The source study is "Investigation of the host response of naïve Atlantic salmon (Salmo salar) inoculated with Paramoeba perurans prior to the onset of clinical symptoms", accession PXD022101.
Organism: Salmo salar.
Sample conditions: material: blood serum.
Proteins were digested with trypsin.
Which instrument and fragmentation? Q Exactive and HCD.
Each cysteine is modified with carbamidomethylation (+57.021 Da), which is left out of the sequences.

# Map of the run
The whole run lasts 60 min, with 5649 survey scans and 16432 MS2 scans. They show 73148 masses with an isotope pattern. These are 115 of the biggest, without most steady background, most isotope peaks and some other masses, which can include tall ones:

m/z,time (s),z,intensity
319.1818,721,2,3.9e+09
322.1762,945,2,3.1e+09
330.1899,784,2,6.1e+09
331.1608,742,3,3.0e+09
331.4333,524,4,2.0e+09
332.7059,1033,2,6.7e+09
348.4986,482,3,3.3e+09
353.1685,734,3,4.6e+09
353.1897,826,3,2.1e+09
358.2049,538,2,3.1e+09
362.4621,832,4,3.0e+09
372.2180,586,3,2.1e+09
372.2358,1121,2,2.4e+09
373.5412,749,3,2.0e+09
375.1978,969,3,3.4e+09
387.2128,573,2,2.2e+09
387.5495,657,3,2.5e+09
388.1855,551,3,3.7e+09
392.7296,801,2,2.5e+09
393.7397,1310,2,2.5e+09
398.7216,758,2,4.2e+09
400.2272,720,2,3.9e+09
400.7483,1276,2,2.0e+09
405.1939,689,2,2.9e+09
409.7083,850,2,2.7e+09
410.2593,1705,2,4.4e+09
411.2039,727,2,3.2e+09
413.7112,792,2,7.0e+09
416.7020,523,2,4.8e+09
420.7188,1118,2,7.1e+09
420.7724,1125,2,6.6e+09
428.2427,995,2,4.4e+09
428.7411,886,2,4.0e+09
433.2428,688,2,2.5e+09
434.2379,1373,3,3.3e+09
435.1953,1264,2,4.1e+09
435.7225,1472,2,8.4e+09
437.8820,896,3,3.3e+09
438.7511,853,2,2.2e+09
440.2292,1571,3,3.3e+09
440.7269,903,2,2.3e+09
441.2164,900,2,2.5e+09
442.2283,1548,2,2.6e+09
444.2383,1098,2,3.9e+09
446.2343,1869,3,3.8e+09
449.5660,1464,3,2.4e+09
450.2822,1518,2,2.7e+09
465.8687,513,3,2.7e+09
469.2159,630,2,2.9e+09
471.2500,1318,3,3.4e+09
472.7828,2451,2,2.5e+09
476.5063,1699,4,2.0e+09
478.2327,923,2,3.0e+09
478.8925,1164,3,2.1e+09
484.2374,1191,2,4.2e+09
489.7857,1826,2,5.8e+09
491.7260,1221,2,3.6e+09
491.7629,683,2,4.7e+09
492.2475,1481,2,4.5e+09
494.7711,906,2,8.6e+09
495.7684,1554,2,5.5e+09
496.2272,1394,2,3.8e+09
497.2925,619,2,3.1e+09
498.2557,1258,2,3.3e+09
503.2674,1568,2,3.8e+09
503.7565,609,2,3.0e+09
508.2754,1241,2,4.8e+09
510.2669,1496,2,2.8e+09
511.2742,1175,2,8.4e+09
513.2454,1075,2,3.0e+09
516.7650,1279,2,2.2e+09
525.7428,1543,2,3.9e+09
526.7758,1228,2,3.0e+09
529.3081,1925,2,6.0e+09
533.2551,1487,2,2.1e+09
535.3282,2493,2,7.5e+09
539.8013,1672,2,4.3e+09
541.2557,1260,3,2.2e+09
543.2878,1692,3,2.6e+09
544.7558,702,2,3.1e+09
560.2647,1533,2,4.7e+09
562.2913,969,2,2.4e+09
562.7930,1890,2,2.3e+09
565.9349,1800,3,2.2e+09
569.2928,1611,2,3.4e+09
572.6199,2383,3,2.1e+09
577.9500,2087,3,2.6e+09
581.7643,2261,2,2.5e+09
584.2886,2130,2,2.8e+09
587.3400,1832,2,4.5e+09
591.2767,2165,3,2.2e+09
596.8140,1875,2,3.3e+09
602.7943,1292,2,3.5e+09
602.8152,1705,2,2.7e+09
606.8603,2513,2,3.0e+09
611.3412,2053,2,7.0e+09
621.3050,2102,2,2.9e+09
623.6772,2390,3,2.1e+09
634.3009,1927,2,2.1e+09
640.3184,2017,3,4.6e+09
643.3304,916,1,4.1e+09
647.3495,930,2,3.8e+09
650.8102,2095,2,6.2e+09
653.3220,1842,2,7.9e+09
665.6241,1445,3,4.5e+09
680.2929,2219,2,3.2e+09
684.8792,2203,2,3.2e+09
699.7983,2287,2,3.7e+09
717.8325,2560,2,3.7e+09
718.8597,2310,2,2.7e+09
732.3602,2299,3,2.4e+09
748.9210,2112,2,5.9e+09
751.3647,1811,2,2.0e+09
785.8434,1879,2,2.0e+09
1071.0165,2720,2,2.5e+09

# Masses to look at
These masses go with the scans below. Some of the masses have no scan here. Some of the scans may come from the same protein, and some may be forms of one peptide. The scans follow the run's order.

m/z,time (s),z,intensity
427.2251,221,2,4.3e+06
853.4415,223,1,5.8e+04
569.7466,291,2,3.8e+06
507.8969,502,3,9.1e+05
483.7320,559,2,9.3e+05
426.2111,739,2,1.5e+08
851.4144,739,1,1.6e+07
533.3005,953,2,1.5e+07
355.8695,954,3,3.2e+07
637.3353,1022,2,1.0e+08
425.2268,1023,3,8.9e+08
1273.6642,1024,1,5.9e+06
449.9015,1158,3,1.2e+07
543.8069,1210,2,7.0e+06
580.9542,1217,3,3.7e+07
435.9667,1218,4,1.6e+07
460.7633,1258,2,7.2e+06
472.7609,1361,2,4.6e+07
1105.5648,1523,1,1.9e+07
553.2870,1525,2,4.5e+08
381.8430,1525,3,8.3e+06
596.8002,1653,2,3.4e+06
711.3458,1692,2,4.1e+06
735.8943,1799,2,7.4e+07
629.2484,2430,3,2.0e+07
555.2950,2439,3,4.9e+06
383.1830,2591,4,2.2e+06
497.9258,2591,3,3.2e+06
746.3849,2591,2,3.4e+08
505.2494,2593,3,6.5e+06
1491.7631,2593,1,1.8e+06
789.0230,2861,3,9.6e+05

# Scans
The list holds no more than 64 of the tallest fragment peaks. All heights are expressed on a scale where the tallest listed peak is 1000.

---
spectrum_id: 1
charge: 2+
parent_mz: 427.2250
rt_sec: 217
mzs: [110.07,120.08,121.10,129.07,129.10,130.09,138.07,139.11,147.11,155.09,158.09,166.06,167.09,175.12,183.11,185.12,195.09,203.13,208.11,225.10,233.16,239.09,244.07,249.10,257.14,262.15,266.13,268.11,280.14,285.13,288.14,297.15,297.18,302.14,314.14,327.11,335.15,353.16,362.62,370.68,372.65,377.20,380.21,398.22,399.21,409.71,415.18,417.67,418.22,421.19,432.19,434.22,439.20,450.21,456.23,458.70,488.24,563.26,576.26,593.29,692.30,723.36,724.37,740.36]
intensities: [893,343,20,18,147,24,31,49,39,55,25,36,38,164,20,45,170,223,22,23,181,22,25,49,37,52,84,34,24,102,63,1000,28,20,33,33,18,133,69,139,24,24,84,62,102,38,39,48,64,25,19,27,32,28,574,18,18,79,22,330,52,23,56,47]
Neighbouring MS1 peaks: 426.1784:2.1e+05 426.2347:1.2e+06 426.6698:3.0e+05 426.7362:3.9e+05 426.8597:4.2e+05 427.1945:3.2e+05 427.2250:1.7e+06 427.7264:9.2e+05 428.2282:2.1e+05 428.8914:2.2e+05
Plausible peptides: {"LFHGHSR": "high, 99%"}
From: a variant or close relative of Heparin cofactor 2 (LOC106603687, A0A1S3RLE8)
Matched peaks: 175.12 -> y1; 262.15 -> y2; 399.21 -> y3; 456.23 -> y4; 593.29 -> y5; 297.15 -> y5++; 740.36 -> y6; 370.68 -> y6++; 398.22 -> b3; 158.09 -> y1-NH3; 439.20 -> y4-NH3; 576.26 -> y5-NH3; 288.14 -> y5-H2O++; 380.21 -> b3-H2O; 233.16 -> a2; 418.22 -> p-H2O++; 167.09 -> int HG-CO; 195.09 -> int HG; 225.10 -> int HS; 257.14 -> int FH-CO; 285.13 -> int FH; 110.07 -> imm H; 120.08 -> imm F
Probable co-eluting peptide: HQPSHEECVR (3+), giving 266.13 -> b2; 434.22 -> y3; 450.21 -> b4; 563.26 -> y4; 692.30 -> y5

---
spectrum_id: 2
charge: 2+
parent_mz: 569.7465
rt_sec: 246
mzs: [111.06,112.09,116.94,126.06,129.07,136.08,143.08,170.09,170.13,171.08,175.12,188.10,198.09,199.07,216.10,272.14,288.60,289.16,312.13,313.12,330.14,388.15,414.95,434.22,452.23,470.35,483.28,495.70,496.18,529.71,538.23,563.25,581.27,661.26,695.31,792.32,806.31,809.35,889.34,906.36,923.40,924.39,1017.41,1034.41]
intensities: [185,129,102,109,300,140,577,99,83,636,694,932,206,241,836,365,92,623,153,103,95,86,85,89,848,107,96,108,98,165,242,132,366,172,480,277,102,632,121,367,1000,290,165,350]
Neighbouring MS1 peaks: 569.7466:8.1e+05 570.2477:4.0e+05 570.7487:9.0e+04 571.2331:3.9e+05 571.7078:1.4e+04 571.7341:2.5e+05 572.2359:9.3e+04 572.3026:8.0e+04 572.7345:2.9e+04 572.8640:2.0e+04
Plausible peptides: {"NTNNNEYNR": "high, 99%"}
From: Complement component C9 (c9, A0A1S3LT49)
Matched peaks: 175.12 -> y1; 289.16 -> y2; 452.23 -> y3; 581.27 -> y4; 695.31 -> y5; 809.35 -> y6; 923.40 -> y7; 216.10 -> b2; 330.14 -> b3; 272.14 -> y2-NH3; 434.22 -> y3-H2O; 563.25 -> y4-H2O; 792.32 -> y6-NH3; 906.36 -> y7-NH3; 198.09 -> b2-H2O; 199.07 -> b2-NH3; 312.13 -> b3-H2O; 313.12 -> b3-NH3; 188.10 -> a2; 112.09 -> imm R-NH3; 136.08 -> imm Y

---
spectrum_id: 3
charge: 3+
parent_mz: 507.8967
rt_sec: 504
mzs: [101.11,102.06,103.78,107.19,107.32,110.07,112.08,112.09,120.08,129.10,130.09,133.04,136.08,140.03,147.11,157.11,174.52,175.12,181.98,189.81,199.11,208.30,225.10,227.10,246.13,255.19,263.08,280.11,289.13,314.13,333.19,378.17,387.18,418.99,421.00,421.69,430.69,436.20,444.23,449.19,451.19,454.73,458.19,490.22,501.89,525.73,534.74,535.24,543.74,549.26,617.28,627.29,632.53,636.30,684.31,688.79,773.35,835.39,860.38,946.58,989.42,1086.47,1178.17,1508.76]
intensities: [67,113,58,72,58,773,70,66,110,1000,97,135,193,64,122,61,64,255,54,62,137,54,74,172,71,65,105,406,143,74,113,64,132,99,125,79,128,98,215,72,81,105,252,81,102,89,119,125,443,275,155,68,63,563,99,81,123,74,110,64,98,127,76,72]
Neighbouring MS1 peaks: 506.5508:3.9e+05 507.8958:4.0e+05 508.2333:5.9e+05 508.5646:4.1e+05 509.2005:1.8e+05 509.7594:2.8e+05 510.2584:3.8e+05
Plausible peptides: {"KCFPESHSSEASR": "high, 99%"}
From: Bleomycin hydrolase (LOC106580795, A0A1S3NQM5)
Matched peaks: 175.12 -> y1; 333.19 -> y3; 549.26 -> y5; 636.30 -> y6; 773.35 -> y7; 387.18 -> y7++; 860.38 -> y8; 430.69 -> y8++; 989.42 -> y9; 1086.47 -> y10; 543.74 -> y10++; 617.28 -> y11++; 289.13 -> b2; 436.20 -> b3; 157.11 -> y1-H2O; 421.69 -> y8-H2O++; 534.74 -> y10-H2O++; 688.79 -> y12-NH3++; 101.11 -> a1; 501.89 -> p-H2O+++; 199.11 -> int PE-CO; 225.10 -> int SH; 227.10 -> int PE; 314.13 -> int PES; 451.19 -> int PESH; 102.06 -> imm E; 110.07 -> imm H; 112.09 -> imm R-NH3; 120.08 -> imm F; 133.04 -> imm C(cam); 535.24 -> y10-H2O++ isotope

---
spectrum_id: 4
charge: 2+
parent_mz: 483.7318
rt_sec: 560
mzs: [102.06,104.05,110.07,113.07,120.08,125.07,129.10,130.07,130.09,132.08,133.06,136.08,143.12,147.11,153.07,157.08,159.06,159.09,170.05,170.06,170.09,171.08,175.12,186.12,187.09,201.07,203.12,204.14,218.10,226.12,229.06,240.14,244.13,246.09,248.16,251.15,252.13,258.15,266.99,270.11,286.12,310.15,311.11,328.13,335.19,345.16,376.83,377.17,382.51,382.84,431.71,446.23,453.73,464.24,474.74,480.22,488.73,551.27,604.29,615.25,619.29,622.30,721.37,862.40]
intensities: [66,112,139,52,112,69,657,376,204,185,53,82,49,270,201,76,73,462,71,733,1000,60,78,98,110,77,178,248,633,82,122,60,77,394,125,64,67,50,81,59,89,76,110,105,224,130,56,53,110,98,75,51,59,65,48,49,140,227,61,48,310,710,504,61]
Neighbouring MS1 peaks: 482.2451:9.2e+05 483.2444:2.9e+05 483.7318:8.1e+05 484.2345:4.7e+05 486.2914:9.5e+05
Plausible peptides: {"NMVASESTK": "high, 99%"}
From: Bleomycin hydrolase (LOC106580795, A0A1S3NQM5)
Matched peaks: 147.11 -> y1; 248.16 -> y2; 335.19 -> y3; 464.24 -> y4; 551.27 -> y5; 622.30 -> y6; 721.37 -> y7; 246.09 -> b2; 345.16 -> b3; 129.10 -> y1-H2O; 130.09 -> y1-NH3; 446.23 -> y4-H2O; 604.29 -> y6-H2O; 229.06 -> b2-NH3; 328.13 -> b3-NH3; 615.25 -> b6-NH3; 218.10 -> a2; 240.14 -> int VAS-H2O; 258.15 -> int VAS; 102.06 -> imm E; 104.05 -> imm M

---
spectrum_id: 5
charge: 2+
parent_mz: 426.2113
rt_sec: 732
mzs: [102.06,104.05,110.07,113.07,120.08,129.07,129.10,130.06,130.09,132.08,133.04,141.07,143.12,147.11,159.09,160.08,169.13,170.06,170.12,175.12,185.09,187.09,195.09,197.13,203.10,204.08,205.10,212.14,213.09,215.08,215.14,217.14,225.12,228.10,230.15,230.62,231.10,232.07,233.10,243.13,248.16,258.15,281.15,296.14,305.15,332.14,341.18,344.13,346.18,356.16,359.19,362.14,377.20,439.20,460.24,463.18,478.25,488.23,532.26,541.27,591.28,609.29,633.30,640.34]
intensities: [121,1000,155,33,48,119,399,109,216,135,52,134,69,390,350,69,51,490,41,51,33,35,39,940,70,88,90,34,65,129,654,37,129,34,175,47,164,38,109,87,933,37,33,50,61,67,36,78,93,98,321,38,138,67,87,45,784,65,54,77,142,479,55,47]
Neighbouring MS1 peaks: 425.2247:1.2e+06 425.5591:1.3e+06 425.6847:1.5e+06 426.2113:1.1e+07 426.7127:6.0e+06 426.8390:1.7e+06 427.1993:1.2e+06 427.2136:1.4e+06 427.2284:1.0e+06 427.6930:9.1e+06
Plausible peptides: {"ELMTETK": "high, 99%"}
From: Complement component C9 (c9, A0A1S3LT49)
Matched peaks: 147.11 -> y1; 248.16 -> y2; 377.20 -> y3; 478.25 -> y4; 609.29 -> y5; 305.15 -> y5++; 243.13 -> b2; 129.10 -> y1-H2O; 130.09 -> y1-NH3; 230.15 -> y2-H2O; 359.19 -> y3-H2O; 460.24 -> y4-H2O; 230.62 -> y4-H2O++; 591.28 -> y5-H2O; 296.14 -> y5-H2O++; 225.12 -> b2-H2O; 356.16 -> b3-H2O; 102.06 -> a1; 215.14 -> a2; 346.18 -> a3; 203.10 -> int TE-CO; 205.10 -> int MT-CO; 213.09 -> int TE-H2O; 215.08 -> int MT-H2O; 231.10 -> int TE; 233.10 -> int MT; 332.14 -> int TET; 344.13 -> int MTE-H2O; 362.14 -> int MTE; 463.18 -> int MTET; 104.05 -> imm M

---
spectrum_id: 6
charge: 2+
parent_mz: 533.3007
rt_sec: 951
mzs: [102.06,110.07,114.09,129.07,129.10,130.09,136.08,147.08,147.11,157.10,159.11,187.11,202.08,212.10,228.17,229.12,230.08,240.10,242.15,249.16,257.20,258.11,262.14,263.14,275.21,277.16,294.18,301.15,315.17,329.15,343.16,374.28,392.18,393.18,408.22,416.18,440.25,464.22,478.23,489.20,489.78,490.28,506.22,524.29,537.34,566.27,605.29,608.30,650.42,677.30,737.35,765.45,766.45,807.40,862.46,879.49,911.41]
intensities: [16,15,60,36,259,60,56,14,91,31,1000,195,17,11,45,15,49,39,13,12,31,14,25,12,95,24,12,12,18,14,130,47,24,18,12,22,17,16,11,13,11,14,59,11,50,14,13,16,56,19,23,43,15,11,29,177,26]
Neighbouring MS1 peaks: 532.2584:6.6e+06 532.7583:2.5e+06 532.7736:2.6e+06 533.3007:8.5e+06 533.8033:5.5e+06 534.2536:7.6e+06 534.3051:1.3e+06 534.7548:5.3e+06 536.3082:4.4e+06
Plausible peptides: {"SVNDLYVKK": "high, 99%"}
From: Heparin cofactor 2 (LOC106603687, A0A1S3RLE8)
Matched peaks: 147.11 -> y1; 275.21 -> y2; 374.28 -> y3; 537.34 -> y4; 650.42 -> y5; 765.45 -> y6; 879.49 -> y7; 440.25 -> y7++; 489.78 -> y8++; 187.11 -> b2; 301.15 -> b3; 416.18 -> b4; 129.10 -> y1-H2O; 130.09 -> y1-NH3; 257.20 -> y2-H2O; 862.46 -> y7-NH3; 159.11 -> a2; 524.29 -> p-H2O++; 202.08 -> int ND-CO; 228.17 -> int VK; 229.12 -> int DL; 230.08 -> int ND; 249.16 -> int LY-CO; 263.14 -> int YV; 277.16 -> int LY; 329.15 -> int VND; 343.16 -> int NDL; 392.18 -> int DLY; 506.22 -> int NDLY; 136.08 -> imm Y

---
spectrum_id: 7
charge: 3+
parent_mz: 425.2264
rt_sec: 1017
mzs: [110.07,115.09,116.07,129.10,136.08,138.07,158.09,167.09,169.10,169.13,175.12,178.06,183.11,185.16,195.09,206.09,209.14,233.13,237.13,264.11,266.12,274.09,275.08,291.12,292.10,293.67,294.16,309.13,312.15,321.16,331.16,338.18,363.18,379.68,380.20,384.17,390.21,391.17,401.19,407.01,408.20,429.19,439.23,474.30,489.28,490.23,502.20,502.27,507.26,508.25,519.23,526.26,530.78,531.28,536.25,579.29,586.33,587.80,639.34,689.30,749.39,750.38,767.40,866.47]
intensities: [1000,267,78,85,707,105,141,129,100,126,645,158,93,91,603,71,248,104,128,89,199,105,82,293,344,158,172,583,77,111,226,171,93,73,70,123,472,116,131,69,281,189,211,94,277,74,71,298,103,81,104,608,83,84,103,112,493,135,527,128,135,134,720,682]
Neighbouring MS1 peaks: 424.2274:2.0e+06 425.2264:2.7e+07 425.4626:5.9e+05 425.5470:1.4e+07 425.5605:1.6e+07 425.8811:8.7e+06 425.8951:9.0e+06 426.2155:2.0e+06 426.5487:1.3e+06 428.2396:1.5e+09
Plausible peptides: {"VNGHVQLSTYR": "high, 99%"}
From: Complement component C9 (c9, A0A1S3LT49)
Matched peaks: 175.12 -> y1; 338.18 -> y2; 439.23 -> y3; 526.26 -> y4; 639.34 -> y5; 767.40 -> y6; 866.47 -> y7; 502.27 -> y8++; 530.78 -> y9++; 587.80 -> y10++; 408.20 -> b4; 507.26 -> b5; 158.09 -> y1-NH3; 321.16 -> y2-NH3; 508.25 -> y4-H2O; 749.39 -> y6-H2O; 750.38 -> y6-NH3; 579.29 -> y10-NH3++; 391.17 -> b4-NH3; 490.23 -> b5-NH3; 167.09 -> int GH-CO; 195.09 -> int GH; 209.14 -> int HV-CO; 237.13 -> int HV; 294.16 -> int GHV; 309.13 -> int NGH; 110.07 -> imm H; 136.08 -> imm Y; 531.28 -> y9++ isotope
Probable co-eluting peptide: AGHYPYPVSQR (3+), giving 266.12 -> b3; 390.21 -> y3; 429.19 -> b4; 489.28 -> y4; 586.33 -> y5; 689.30 -> b6

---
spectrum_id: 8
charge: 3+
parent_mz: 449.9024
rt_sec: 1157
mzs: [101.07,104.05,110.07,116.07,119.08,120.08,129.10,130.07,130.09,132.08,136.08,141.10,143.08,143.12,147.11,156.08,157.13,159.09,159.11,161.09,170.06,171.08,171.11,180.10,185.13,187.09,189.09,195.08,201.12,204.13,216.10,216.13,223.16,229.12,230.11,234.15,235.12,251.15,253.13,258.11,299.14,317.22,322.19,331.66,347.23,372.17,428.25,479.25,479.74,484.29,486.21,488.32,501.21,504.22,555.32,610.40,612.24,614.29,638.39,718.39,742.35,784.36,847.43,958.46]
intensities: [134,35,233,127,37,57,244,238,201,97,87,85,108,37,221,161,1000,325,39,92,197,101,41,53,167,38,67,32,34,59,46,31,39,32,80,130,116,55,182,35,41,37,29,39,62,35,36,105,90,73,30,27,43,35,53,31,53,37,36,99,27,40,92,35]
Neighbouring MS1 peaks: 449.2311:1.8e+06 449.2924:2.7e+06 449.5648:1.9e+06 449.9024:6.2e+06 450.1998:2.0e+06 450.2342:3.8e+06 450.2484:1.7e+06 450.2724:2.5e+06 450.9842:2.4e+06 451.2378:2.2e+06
Plausible peptides: {"AISTQEYAHISK": "high, 99%"}
From: Periostin isoform X1 (LOC106612876, A0A1S3T049)
Matched peaks: 147.11 -> y1; 234.15 -> y2; 347.23 -> y3; 484.29 -> y4; 555.32 -> y5; 718.39 -> y6; 847.43 -> y7; 185.13 -> b2; 129.10 -> y1-H2O; 130.09 -> y1-NH3; 216.13 -> y2-H2O; 958.46 -> y8-NH3; 479.25 -> y8-H2O++; 479.74 -> y8-NH3++; 157.13 -> a2; 161.09 -> int ST-CO; 171.08 -> int ST-H2O; 189.09 -> int ST; 201.12 -> int IS; 223.16 -> int HI-CO; 230.11 -> int TQ; 251.15 -> int HI; 258.11 -> int QE; 322.19 -> int AHI; 372.17 -> int YAH; 501.21 -> int EYAH; 101.07 -> imm Q; 110.07 -> imm H; 136.08 -> imm Y

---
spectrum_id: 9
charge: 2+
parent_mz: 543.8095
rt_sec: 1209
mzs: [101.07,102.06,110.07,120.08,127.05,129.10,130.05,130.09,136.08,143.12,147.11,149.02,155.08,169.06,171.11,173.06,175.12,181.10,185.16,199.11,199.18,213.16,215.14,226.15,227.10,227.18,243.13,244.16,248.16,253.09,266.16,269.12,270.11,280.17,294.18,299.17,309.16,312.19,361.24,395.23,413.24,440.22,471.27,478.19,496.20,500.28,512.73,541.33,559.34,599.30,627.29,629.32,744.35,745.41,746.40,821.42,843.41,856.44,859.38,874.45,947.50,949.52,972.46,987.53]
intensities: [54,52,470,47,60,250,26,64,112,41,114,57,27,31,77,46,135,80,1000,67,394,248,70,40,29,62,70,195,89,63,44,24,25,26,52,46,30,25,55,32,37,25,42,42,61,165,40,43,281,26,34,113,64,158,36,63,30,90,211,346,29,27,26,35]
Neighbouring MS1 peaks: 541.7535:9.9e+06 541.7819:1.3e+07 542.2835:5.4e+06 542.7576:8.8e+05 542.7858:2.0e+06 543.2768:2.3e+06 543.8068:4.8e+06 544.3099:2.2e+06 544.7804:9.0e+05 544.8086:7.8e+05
Plausible peptides: {"VIEGEPTITK": "fairly high, 90%"}
From: a variant or close relative of Periostin isoform X1 (LOC106612876, A0A1S3T049)
Matched peaks: 147.11 -> y1; 248.16 -> y2; 361.24 -> y3; 559.34 -> y5; 280.17 -> y5++; 745.41 -> y7; 874.45 -> y8; 987.53 -> y9; 213.16 -> b2; 129.10 -> y1-H2O; 130.09 -> y1-NH3; 541.33 -> y5-H2O; 856.44 -> y8-H2O; 185.16 -> a2; 294.18 -> int PTI-H2O; 312.19 -> int PTI; 413.24 -> int PTIT; 102.06 -> imm E

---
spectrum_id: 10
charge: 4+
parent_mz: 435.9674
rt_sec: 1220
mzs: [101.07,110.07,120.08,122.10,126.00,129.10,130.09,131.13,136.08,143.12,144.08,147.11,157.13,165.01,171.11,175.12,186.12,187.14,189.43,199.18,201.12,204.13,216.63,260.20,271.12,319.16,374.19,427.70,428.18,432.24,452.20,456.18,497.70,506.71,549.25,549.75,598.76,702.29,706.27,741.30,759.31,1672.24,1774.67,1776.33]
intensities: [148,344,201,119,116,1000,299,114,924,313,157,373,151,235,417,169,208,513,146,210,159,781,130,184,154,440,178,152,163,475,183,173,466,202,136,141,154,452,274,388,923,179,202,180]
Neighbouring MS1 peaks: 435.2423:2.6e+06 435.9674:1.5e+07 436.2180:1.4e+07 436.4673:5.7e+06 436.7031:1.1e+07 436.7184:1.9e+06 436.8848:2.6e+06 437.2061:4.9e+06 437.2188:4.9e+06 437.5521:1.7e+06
Plausible peptides: {"CKPCHNGGTLALLDGK": "fairly high, 90%"}
From: Complement component C9 (c9, A0A1S3LT49)
Matched peaks: 147.11 -> y1; 204.13 -> y2; 319.16 -> y3; 432.24 -> y4; 216.63 -> y4++; 456.18 -> b8++; 506.71 -> b9++; 598.76 -> b11++; 129.10 -> y1-H2O; 130.09 -> y1-NH3; 186.12 -> y2-H2O; 271.12 -> b2-H2O; 497.70 -> b9-H2O++; 110.07 -> imm H

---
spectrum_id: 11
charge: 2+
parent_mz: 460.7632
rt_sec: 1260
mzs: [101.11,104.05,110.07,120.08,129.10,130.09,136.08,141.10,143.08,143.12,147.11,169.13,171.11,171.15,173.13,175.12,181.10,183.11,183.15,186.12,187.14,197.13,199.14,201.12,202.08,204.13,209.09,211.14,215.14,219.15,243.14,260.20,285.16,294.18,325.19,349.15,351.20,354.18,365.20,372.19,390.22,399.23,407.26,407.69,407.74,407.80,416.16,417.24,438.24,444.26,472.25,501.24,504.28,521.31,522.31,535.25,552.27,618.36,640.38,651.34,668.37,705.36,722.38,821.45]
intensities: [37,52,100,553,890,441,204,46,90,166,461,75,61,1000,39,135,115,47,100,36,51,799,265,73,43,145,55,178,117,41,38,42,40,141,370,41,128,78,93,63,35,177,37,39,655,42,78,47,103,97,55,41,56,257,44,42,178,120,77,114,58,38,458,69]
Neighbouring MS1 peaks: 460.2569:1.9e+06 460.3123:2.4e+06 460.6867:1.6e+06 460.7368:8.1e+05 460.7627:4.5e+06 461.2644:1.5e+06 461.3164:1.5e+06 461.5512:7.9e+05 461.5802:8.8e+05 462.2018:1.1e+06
Plausible peptides: {"VVAVNSFGK": "high, 99%"}
From: Titin-like (B5RIA0)
Matched peaks: 147.11 -> y1; 204.13 -> y2; 351.20 -> y3; 438.24 -> y4; 552.27 -> y5; 651.34 -> y6; 722.38 -> y7; 821.45 -> y8; 199.14 -> b2; 129.10 -> y1-H2O; 130.09 -> y1-NH3; 186.12 -> y2-H2O; 535.25 -> y5-NH3; 705.36 -> y7-NH3; 171.15 -> a2; 285.16 -> int AVN; 349.15 -> int NSF; 372.19 -> int AVNS; 101.11 -> imm K; 120.08 -> imm F

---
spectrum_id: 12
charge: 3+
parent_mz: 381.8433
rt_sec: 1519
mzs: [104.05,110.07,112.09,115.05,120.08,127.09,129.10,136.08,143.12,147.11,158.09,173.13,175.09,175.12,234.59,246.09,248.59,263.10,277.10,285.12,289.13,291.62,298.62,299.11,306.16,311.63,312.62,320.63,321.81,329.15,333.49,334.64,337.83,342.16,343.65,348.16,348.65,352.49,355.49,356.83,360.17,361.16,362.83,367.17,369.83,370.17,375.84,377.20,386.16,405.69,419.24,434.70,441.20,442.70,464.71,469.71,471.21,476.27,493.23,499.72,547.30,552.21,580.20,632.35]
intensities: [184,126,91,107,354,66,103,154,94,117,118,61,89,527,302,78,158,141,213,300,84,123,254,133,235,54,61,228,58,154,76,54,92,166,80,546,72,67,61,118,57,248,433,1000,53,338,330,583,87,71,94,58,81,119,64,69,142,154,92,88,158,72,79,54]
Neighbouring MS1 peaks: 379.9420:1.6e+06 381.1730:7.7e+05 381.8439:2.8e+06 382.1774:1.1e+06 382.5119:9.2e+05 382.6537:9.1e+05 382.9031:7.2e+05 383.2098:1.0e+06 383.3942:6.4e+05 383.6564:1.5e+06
Plausible peptides: {"GGTLETAVAMR plus a calcium ion in place of two protons (+37.947 Da), site not determined": "fairly high, 90%"}
From: Complement component C9 (c9, A0A1S3LT49)
Matched peaks: 175.12 -> y1; 306.16 -> y2; 377.20 -> y3; 476.27 -> y4; 547.30 -> y5; 464.71 -> y8++; 362.83 -> y10+++; 115.05 -> b2; 158.09 -> y1-NH3; 289.13 -> y2-NH3; 360.17 -> y3-NH3; 375.84 -> p-H2O+++; 104.05 -> imm M; 112.09 -> imm R-NH3

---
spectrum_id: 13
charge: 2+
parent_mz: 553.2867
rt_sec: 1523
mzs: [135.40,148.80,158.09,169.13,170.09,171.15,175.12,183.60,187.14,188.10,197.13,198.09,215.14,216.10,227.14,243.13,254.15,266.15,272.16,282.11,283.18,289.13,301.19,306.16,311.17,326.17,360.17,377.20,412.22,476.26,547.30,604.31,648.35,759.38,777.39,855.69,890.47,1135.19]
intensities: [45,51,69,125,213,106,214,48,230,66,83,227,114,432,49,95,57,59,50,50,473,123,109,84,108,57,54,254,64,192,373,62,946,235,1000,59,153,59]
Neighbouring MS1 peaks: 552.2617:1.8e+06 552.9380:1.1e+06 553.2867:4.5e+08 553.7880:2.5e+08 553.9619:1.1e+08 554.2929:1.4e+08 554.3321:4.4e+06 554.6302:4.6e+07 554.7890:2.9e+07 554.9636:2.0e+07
Against scan 12, the neutral mass is about 37.95 Da lighter. Recurring here: that scan's y1, y2, y3, y4 and y5.
Plausible peptides: {"GGTLETAVAMR": "high, 99%"}
From: Complement component C9 (c9, A0A1S3LT49)
Matched peaks: 175.12 -> y1; 306.16 -> y2; 377.20 -> y3; 476.26 -> y4; 547.30 -> y5; 648.35 -> y6; 777.39 -> y7; 890.47 -> y8; 216.10 -> b3; 158.09 -> y1-NH3; 289.13 -> y2-NH3; 360.17 -> y3-NH3; 759.38 -> y7-H2O; 198.09 -> b3-H2O; 311.17 -> b4-H2O; 188.10 -> a3; 187.14 -> int TL-CO; 197.13 -> int TL-H2O; 215.14 -> int TL; 243.13 -> int LE; 254.15 -> int GTL-H2O; 272.16 -> int GTL

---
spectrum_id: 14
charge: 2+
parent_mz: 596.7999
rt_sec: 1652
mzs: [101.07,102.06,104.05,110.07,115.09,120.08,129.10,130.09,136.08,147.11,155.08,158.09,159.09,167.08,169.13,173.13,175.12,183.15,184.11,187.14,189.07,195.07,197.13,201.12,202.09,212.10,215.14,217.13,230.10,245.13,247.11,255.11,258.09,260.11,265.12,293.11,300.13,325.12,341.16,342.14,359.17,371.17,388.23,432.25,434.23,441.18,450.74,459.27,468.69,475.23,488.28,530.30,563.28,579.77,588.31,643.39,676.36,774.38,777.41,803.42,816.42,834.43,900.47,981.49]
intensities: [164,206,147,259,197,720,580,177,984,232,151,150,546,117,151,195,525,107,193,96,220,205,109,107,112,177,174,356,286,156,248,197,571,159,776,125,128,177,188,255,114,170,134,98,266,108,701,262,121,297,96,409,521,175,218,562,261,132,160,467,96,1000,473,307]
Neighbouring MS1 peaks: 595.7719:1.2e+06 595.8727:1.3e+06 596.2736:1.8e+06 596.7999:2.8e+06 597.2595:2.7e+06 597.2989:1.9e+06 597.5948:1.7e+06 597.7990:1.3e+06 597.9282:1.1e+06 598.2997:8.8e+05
Plausible peptides: {"NPFGTIEATSR": "high, 99%"}
From: Titin-like (B5RIA0)
Matched peaks: 175.12 -> y1; 434.23 -> y4; 563.28 -> y5; 676.36 -> y6; 777.41 -> y7; 834.43 -> y8; 981.49 -> y9; 212.10 -> b2; 359.17 -> b3; 158.09 -> y1-NH3; 816.42 -> y8-H2O; 195.07 -> b2-NH3; 341.16 -> b3-H2O; 342.14 -> b3-NH3; 184.11 -> a2; 102.06 -> imm E; 120.08 -> imm F

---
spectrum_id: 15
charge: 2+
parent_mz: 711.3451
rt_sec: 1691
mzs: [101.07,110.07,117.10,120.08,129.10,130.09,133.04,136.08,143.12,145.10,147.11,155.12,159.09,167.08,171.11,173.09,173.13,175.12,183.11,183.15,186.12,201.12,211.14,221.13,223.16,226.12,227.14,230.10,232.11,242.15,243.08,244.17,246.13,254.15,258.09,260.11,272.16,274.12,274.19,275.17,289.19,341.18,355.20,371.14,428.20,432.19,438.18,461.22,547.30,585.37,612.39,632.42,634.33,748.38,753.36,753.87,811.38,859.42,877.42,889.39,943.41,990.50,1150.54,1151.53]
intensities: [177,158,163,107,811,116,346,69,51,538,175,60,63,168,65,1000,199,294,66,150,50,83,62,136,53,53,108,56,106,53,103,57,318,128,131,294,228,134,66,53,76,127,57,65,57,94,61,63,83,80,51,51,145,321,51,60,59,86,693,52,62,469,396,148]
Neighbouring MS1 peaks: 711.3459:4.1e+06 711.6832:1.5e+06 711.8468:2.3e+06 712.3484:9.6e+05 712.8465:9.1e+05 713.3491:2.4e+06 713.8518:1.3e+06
Plausible peptides: {"TAVCIENSCLVR": "high, 99%"}
From: Periostin isoform X1 (LOC106612876, A0A1S3T049)
Matched peaks: 175.12 -> y1; 274.19 -> y2; 547.30 -> y4; 634.33 -> y5; 748.38 -> y6; 877.42 -> y7; 990.50 -> y8; 1150.54 -> y9; 173.09 -> b2; 272.16 -> b3; 432.19 -> b4; 859.42 -> y7-H2O; 254.15 -> b3-H2O; 145.10 -> a2; 244.17 -> a3; 143.12 -> int AV-CO; 171.11 -> int AV; 232.11 -> int VC-CO; 246.13 -> int CI-CO; 260.11 -> int VC; 274.12 -> int CI; 133.04 -> imm C(cam)

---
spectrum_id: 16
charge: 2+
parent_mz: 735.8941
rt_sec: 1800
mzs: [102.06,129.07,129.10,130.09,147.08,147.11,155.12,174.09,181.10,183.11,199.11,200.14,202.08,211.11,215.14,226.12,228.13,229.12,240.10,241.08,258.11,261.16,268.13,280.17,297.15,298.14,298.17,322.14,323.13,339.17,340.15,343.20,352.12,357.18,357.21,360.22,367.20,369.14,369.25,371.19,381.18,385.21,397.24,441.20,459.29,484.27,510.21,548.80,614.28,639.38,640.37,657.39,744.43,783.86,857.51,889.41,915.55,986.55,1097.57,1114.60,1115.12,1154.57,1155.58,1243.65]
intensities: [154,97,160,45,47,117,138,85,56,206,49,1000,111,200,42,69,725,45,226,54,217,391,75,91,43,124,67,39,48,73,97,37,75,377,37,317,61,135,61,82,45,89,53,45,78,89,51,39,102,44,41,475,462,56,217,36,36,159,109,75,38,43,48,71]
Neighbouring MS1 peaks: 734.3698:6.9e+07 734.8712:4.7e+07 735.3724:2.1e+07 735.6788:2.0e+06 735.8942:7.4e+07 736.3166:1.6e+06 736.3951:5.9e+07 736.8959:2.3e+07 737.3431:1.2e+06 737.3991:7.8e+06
Plausible peptides: {"NLEQEISPTVVNK": "high, 99%"}
From: Heparin cofactor 2 (LOC106603687, A0A1S3RLE8)
Matched peaks: 147.11 -> y1; 261.16 -> y2; 360.22 -> y3; 459.29 -> y4; 657.39 -> y6; 744.43 -> y7; 857.51 -> y8; 986.55 -> y9; 1243.65 -> y11; 228.13 -> b2; 357.18 -> b3; 614.28 -> b5; 129.10 -> y1-H2O; 130.09 -> y1-NH3; 343.20 -> y3-NH3; 639.38 -> y6-H2O; 640.37 -> y6-NH3; 1097.57 -> y10-NH3; 548.80 -> y10-H2O++; 211.11 -> b2-NH3; 339.17 -> b3-H2O; 340.15 -> b3-NH3; 200.14 -> a2; 181.10 -> int PT-H2O; 199.11 -> int PT; 240.10 -> int EQ-H2O; 258.11 -> int EQ; 371.19 -> int LEQ; 385.21 -> int SPTV; 397.24 -> int PTVV; 102.06 -> imm E

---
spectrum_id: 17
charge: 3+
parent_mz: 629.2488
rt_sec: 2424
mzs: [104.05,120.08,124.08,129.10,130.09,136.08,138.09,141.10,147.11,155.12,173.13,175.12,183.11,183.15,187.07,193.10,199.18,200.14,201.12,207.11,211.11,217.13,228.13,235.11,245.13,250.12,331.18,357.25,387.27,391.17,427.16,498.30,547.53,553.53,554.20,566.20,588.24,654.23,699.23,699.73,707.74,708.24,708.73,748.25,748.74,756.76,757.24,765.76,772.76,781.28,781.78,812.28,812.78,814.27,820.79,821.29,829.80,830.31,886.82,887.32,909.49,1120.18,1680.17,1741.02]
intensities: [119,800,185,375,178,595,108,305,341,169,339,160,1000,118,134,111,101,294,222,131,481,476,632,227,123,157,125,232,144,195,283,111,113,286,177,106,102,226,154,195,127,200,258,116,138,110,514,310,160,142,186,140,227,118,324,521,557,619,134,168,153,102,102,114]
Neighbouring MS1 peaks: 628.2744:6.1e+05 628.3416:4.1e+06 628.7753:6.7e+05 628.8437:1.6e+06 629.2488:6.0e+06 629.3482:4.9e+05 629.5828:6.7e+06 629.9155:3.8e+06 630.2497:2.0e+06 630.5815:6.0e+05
Plausible peptides: {"INPFNNDYFNGMCNK with a calcium ion in place of two protons (+37.947 Da) (unlocalised)": "low, 40%", "other": "low, 60%"}
From: Complement component C9 (c9, A0A1S3LT49), if the peptide is right
Matched peaks: 147.11 -> y1; 707.74 -> y11++; 781.28 -> y12++; 829.80 -> y13++; 553.53 -> y13+++; 886.82 -> y14++; 228.13 -> b2; 129.10 -> y1-H2O; 130.09 -> y1-NH3; 699.23 -> y11-NH3++; 772.76 -> y12-NH3++; 820.79 -> y13-H2O++; 821.29 -> y13-NH3++; 211.11 -> b2-NH3; 200.14 -> a2; 104.05 -> imm M; 120.08 -> imm F; 136.08 -> imm Y; 699.73 -> y11-NH3++ isotope; 708.24 -> y11++ isotope; 781.78 -> y12++ isotope; 830.31 -> y13++ isotope; 887.32 -> y14++ isotope

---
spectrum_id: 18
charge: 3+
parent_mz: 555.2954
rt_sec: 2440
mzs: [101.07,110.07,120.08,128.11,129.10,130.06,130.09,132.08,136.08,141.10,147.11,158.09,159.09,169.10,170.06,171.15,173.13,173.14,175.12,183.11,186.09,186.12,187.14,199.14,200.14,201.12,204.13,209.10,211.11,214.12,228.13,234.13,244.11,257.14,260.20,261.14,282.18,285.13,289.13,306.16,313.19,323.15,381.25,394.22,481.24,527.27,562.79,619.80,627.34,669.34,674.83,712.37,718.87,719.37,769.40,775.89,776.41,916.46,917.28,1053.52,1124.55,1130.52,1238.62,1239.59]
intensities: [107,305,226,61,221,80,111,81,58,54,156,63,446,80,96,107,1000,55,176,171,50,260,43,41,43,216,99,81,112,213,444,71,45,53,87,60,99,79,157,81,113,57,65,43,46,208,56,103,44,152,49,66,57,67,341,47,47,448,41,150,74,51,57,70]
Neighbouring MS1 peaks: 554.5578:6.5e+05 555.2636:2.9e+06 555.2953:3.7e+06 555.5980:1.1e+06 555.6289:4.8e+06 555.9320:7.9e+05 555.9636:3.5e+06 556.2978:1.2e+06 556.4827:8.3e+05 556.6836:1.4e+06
Plausible peptides: {"INVVNAHFGFNLYR": "high, 99%"}
From: Heparin cofactor 2 (LOC106603687, A0A1S3RLE8)
Matched peaks: 175.12 -> y1; 712.37 -> y5; 769.40 -> y6; 916.46 -> y7; 1053.52 -> y8; 527.27 -> y8++; 1124.55 -> y9; 562.79 -> y9++; 1238.62 -> y10; 619.80 -> y10++; 669.34 -> y11++; 718.87 -> y12++; 775.89 -> y13++; 228.13 -> b2; 158.09 -> y1-NH3; 211.11 -> b2-NH3; 200.14 -> a2; 313.19 -> int NVV; 323.15 -> int NAH; 110.07 -> imm H; 120.08 -> imm F; 136.08 -> imm Y; 719.37 -> y12++ isotope

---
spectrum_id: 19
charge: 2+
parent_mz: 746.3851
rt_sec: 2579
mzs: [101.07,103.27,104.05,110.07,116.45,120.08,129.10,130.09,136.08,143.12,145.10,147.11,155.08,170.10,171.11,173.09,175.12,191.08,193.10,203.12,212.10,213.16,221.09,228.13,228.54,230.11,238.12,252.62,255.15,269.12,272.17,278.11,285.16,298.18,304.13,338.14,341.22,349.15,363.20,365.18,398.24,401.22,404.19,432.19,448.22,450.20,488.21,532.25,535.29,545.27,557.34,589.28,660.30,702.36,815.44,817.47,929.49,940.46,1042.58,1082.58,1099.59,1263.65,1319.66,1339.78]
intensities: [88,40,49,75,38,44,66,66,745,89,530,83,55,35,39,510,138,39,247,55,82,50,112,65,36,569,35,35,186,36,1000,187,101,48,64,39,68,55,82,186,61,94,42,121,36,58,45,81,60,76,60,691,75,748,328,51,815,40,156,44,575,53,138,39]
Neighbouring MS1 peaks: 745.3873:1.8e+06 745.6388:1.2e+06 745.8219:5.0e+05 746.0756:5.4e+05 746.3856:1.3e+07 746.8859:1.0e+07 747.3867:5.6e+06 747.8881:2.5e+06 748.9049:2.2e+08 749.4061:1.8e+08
Plausible peptides: {"TAGYGINILGMEPR": "high, 99%"}
From: Complement component C9 (c9, A0A1S3LT49)
Matched peaks: 175.12 -> y1; 272.17 -> y2; 401.22 -> y3; 532.25 -> y4; 589.28 -> y5; 702.36 -> y6; 815.44 -> y7; 929.49 -> y8; 1042.58 -> y9; 1099.59 -> y10; 173.09 -> b2; 230.11 -> b3; 450.20 -> b5; 255.15 -> y2-NH3; 155.08 -> b2-H2O; 212.10 -> b3-H2O; 432.19 -> b5-H2O; 545.27 -> b6-H2O; 660.30 -> b7-NH3; 145.10 -> a2; 143.12 -> int GI-CO; 171.11 -> int GI; 193.10 -> int GY-CO; 221.09 -> int GY; 228.13 -> int IN; 278.11 -> int GYG; 285.16 -> int GIN; 341.22 -> int INI; 349.15 -> int AGYG; 398.24 -> int GINI; 448.22 -> int YGIN; 104.05 -> imm M; 136.08 -> imm Y

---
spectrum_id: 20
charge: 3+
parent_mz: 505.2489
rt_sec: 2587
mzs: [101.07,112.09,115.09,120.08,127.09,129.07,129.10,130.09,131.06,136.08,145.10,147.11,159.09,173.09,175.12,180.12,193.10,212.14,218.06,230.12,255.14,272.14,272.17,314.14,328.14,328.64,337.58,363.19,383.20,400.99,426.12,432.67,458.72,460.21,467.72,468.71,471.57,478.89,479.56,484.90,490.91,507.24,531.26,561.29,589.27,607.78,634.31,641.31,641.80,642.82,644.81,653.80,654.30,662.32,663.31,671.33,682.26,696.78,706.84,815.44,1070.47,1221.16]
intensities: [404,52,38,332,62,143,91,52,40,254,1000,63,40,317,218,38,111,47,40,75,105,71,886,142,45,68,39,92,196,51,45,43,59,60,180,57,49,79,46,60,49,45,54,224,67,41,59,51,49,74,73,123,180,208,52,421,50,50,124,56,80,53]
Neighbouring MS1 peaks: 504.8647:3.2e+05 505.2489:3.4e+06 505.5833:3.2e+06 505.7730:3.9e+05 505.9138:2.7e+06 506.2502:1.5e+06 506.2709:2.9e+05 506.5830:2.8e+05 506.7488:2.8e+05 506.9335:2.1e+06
Plausible peptides: unknown

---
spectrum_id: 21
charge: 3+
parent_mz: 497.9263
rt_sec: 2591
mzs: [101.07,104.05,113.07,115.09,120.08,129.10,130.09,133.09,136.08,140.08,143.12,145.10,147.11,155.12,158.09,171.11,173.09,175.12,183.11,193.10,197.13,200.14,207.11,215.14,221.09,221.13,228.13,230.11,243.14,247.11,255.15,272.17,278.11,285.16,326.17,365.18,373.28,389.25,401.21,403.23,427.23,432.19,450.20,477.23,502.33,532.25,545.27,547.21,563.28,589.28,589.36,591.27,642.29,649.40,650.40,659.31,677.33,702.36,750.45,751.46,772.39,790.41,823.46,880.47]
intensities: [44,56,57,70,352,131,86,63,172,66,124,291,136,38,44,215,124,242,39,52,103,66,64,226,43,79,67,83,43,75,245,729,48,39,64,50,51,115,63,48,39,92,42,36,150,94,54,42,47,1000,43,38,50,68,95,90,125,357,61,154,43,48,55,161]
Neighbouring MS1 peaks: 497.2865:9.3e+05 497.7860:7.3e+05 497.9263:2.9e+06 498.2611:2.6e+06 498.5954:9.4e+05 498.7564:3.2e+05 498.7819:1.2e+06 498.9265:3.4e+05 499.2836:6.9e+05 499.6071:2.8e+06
Same neutral mass as scan 19, at another charge and at about the same time. Recurring here: scan 19's b3, b5, y1, y2, y3, y4, y5 and y6.
Plausible peptides: {"TAGYGINILGMEPR": "high, 99%"}
From: Complement component C9 (c9, A0A1S3LT49)
Matched peaks: 175.12 -> y1; 272.17 -> y2; 401.21 -> y3; 532.25 -> y4; 589.28 -> y5; 702.36 -> y6; 173.09 -> b2; 230.11 -> b3; 450.20 -> b5; 563.28 -> b6; 677.33 -> b7; 790.41 -> b8; 158.09 -> y1-NH3; 255.15 -> y2-NH3; 432.19 -> b5-H2O; 545.27 -> b6-H2O; 659.31 -> b7-H2O; 772.39 -> b8-H2O; 145.10 -> a2; 143.12 -> int GI-CO; 171.11 -> int GI; 193.10 -> int GY-CO; 200.14 -> int IN-CO; 221.09 -> int GY; 228.13 -> int IN; 278.11 -> int GYG; 285.16 -> int GIN; 104.05 -> imm M; 136.08 -> imm Y

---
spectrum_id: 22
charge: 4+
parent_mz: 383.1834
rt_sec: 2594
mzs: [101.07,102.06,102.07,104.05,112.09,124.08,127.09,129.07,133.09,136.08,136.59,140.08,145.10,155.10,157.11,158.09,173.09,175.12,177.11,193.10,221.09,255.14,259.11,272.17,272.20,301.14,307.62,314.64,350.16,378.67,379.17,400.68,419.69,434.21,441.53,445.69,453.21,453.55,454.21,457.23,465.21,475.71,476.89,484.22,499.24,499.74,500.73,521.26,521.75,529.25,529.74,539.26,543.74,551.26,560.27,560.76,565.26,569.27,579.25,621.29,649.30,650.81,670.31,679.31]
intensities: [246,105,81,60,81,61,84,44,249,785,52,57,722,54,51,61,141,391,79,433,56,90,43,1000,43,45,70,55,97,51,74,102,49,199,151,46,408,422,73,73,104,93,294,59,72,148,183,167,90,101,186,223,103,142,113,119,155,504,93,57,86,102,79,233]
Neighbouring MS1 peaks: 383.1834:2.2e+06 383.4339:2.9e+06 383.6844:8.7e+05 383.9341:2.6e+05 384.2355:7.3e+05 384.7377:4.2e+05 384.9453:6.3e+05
Plausible peptides: {"TAGYGINILGMEPR with a calcium ion in place of two protons (+37.947 Da) (unlocalised)": "low, 40%", "other": "low, 60%"}
From: Complement component C9 (c9, A0A1S3LT49), if the peptide is right
Matched peaks: 175.12 -> y1; 272.17 -> y2; 136.59 -> y2++; 484.22 -> y8++; 569.27 -> y10++; 650.81 -> y11++; 679.31 -> y12++; 173.09 -> b2; 157.11 -> y1-H2O; 158.09 -> y1-NH3; 255.14 -> y2-NH3; 475.71 -> y8-NH3++; 560.27 -> y10-H2O++; 560.76 -> y10-NH3++; 670.31 -> y12-H2O++; 145.10 -> a2; 101.07 -> int AG-CO; 129.07 -> int AG; 193.10 -> int GY-CO; 221.09 -> int GY; 104.05 -> imm M; 112.09 -> imm R-NH3; 136.08 -> imm Y

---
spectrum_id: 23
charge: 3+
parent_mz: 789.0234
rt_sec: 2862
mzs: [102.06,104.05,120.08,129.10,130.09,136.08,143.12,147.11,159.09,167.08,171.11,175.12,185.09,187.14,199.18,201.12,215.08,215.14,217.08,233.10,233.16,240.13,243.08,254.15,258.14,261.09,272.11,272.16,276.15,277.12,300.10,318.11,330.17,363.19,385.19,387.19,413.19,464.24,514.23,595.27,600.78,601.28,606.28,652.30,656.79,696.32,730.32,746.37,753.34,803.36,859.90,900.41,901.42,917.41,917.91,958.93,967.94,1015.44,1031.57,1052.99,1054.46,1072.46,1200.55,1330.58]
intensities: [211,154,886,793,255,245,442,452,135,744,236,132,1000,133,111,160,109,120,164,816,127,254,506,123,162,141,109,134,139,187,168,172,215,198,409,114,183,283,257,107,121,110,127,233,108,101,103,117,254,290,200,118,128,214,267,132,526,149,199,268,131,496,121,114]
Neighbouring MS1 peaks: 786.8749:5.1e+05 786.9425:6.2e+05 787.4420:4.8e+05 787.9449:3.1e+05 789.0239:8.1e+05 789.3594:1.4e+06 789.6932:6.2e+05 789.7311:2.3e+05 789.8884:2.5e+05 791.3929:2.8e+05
Plausible peptides: {"EMGLTDLFEEKGDFTGMTSEK": "high, 99%"}
From: a variant or close relative of Heparin cofactor 2 (LOC106603687, A0A1S3RLE8)
Matched peaks: 147.11 -> y1; 276.15 -> y2; 363.19 -> y3; 464.24 -> y4; 595.27 -> y5; 652.30 -> y6; 753.34 -> y7; 900.41 -> y8; 1015.44 -> y9; 1072.46 -> y10; 1200.55 -> y11; 600.78 -> y11++; 803.36 -> y14++; 859.90 -> y15++; 917.41 -> y16++; 967.94 -> y17++; 1052.99 -> y19++; 261.09 -> b2; 318.11 -> b3; 129.10 -> y1-H2O; 130.09 -> y1-NH3; 258.14 -> y2-H2O; 1054.46 -> y10-H2O; 656.79 -> y12-NH3++; 958.93 -> y17-H2O++; 243.08 -> b2-H2O; 300.10 -> b3-H2O; 413.19 -> b4-H2O; 514.23 -> b5-H2O; 102.06 -> a1; 233.10 -> a2; 143.12 -> int GL-CO; 171.11 -> int GL; 187.14 -> int LT-CO; 215.14 -> int LT; 217.08 -> int TD; 254.15 -> int GLT-H2O; 272.16 -> int GLT; 277.12 -> int FE; 330.17 -> int LTD; 387.19 -> int EEK; 104.05 -> imm M; 120.08 -> imm F; 901.42 -> y8 isotope; 917.91 -> y16++ isotope

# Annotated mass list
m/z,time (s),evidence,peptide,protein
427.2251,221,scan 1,LFHGHSR,a variant or close relative of Heparin cofactor 2 (A0A1S3RLE8)
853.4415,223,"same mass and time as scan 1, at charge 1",LFHGHSR,a variant or close relative of Heparin cofactor 2 (A0A1S3RLE8)
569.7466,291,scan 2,NTNNNEYNR,Complement component C9 (A0A1S3LT49)
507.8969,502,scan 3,KCFPESHSSEASR,Bleomycin hydrolase (A0A1S3NQM5)
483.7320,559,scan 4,NMVASESTK,Bleomycin hydrolase (A0A1S3NQM5)
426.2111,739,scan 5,ELMTETK,Complement component C9 (A0A1S3LT49)
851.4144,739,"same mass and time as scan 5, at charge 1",ELMTETK,Complement component C9 (A0A1S3LT49)
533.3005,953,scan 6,SVNDLYVKK,Heparin cofactor 2 (A0A1S3RLE8)
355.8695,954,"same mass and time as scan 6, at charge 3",SVNDLYVKK,Heparin cofactor 2 (A0A1S3RLE8)
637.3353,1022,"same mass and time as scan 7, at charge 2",VNGHVQLSTYR,Complement component C9 (A0A1S3LT49)
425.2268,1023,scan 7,VNGHVQLSTYR,Complement component C9 (A0A1S3LT49)
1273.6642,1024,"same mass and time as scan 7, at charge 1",VNGHVQLSTYR,Complement component C9 (A0A1S3LT49)
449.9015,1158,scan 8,AISTQEYAHISK,Periostin isoform X1 (A0A1S3T049)
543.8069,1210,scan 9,VIEGEPTITK,a variant or close relative of Periostin isoform X1 (A0A1S3T049)
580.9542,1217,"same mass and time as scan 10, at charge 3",CKPCHNGGTLALLDGK,Complement component C9 (A0A1S3LT49)
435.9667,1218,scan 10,CKPCHNGGTLALLDGK,Complement component C9 (A0A1S3LT49)
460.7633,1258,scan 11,VVAVNSFGK,Titin-like (B5RIA0)
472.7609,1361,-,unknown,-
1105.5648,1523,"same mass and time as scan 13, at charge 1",GGTLETAVAMR,Complement component C9 (A0A1S3LT49)
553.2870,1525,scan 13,GGTLETAVAMR,Complement component C9 (A0A1S3LT49)
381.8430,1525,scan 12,"GGTLETAVAMR plus a calcium ion in place of two protons (+37.947 Da), site not determined",Complement component C9 (A0A1S3LT49)
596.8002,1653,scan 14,NPFGTIEATSR,Titin-like (B5RIA0)
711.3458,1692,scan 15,TAVCIENSCLVR,Periostin isoform X1 (A0A1S3T049)
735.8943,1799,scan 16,NLEQEISPTVVNK,Heparin cofactor 2 (A0A1S3RLE8)
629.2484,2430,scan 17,"INPFNNDYFNGMCNK plus a calcium ion in place of two protons (+37.947 Da), site not determined (only a guess)","Complement component C9 (A0A1S3LT49), if the peptide is right"
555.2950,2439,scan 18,INVVNAHFGFNLYR,Heparin cofactor 2 (A0A1S3RLE8)
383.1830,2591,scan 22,TAGYGINILGMEPR with a calcium ion in place of two protons (+37.947 Da) (unlocalised) (only a guess),"Complement component C9 (A0A1S3LT49), if the peptide is right"
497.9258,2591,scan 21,TAGYGINILGMEPR,Complement component C9 (A0A1S3LT49)
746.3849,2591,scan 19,TAGYGINILGMEPR,Complement component C9 (A0A1S3LT49)
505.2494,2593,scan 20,unknown,-
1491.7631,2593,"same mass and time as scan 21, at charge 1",TAGYGINILGMEPR,Complement component C9 (A0A1S3LT49)
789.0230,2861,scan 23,EMGLTDLFEEKGDFTGMTSEK,a variant or close relative of Heparin cofactor 2 (A0A1S3RLE8)

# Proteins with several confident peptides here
- Scans 1, 6, 16, 18 and 23: 5 peptides of Heparin cofactor 2 (LOC106603687, A0A1S3RLE8) or of its close relatives.
- Scans 2, 5, 7, 10, 12, 13, 19 and 21: 6 peptides of Complement component C9 (c9, A0A1S3LT49). These scans cover residues 160-173, 191-199, 231-237, 295-305, 430-440 and 509-524 of its 602 residues. Scans 17 and 22 may belong here too.
- Scans 3 and 4: 2 peptides of Bleomycin hydrolase (LOC106580795, A0A1S3NQM5). These scans cover residues 162-174 and 193-201 of its 454 residues.
- Scans 8, 9 and 15: 3 peptides of Periostin isoform X1 (LOC106612876, A0A1S3T049) or of its close relatives.
- Scans 11 and 14: 2 peptides of Titin-like (B5RIA0). These scans cover residues 8-18 and 504-512 of its 523 residues.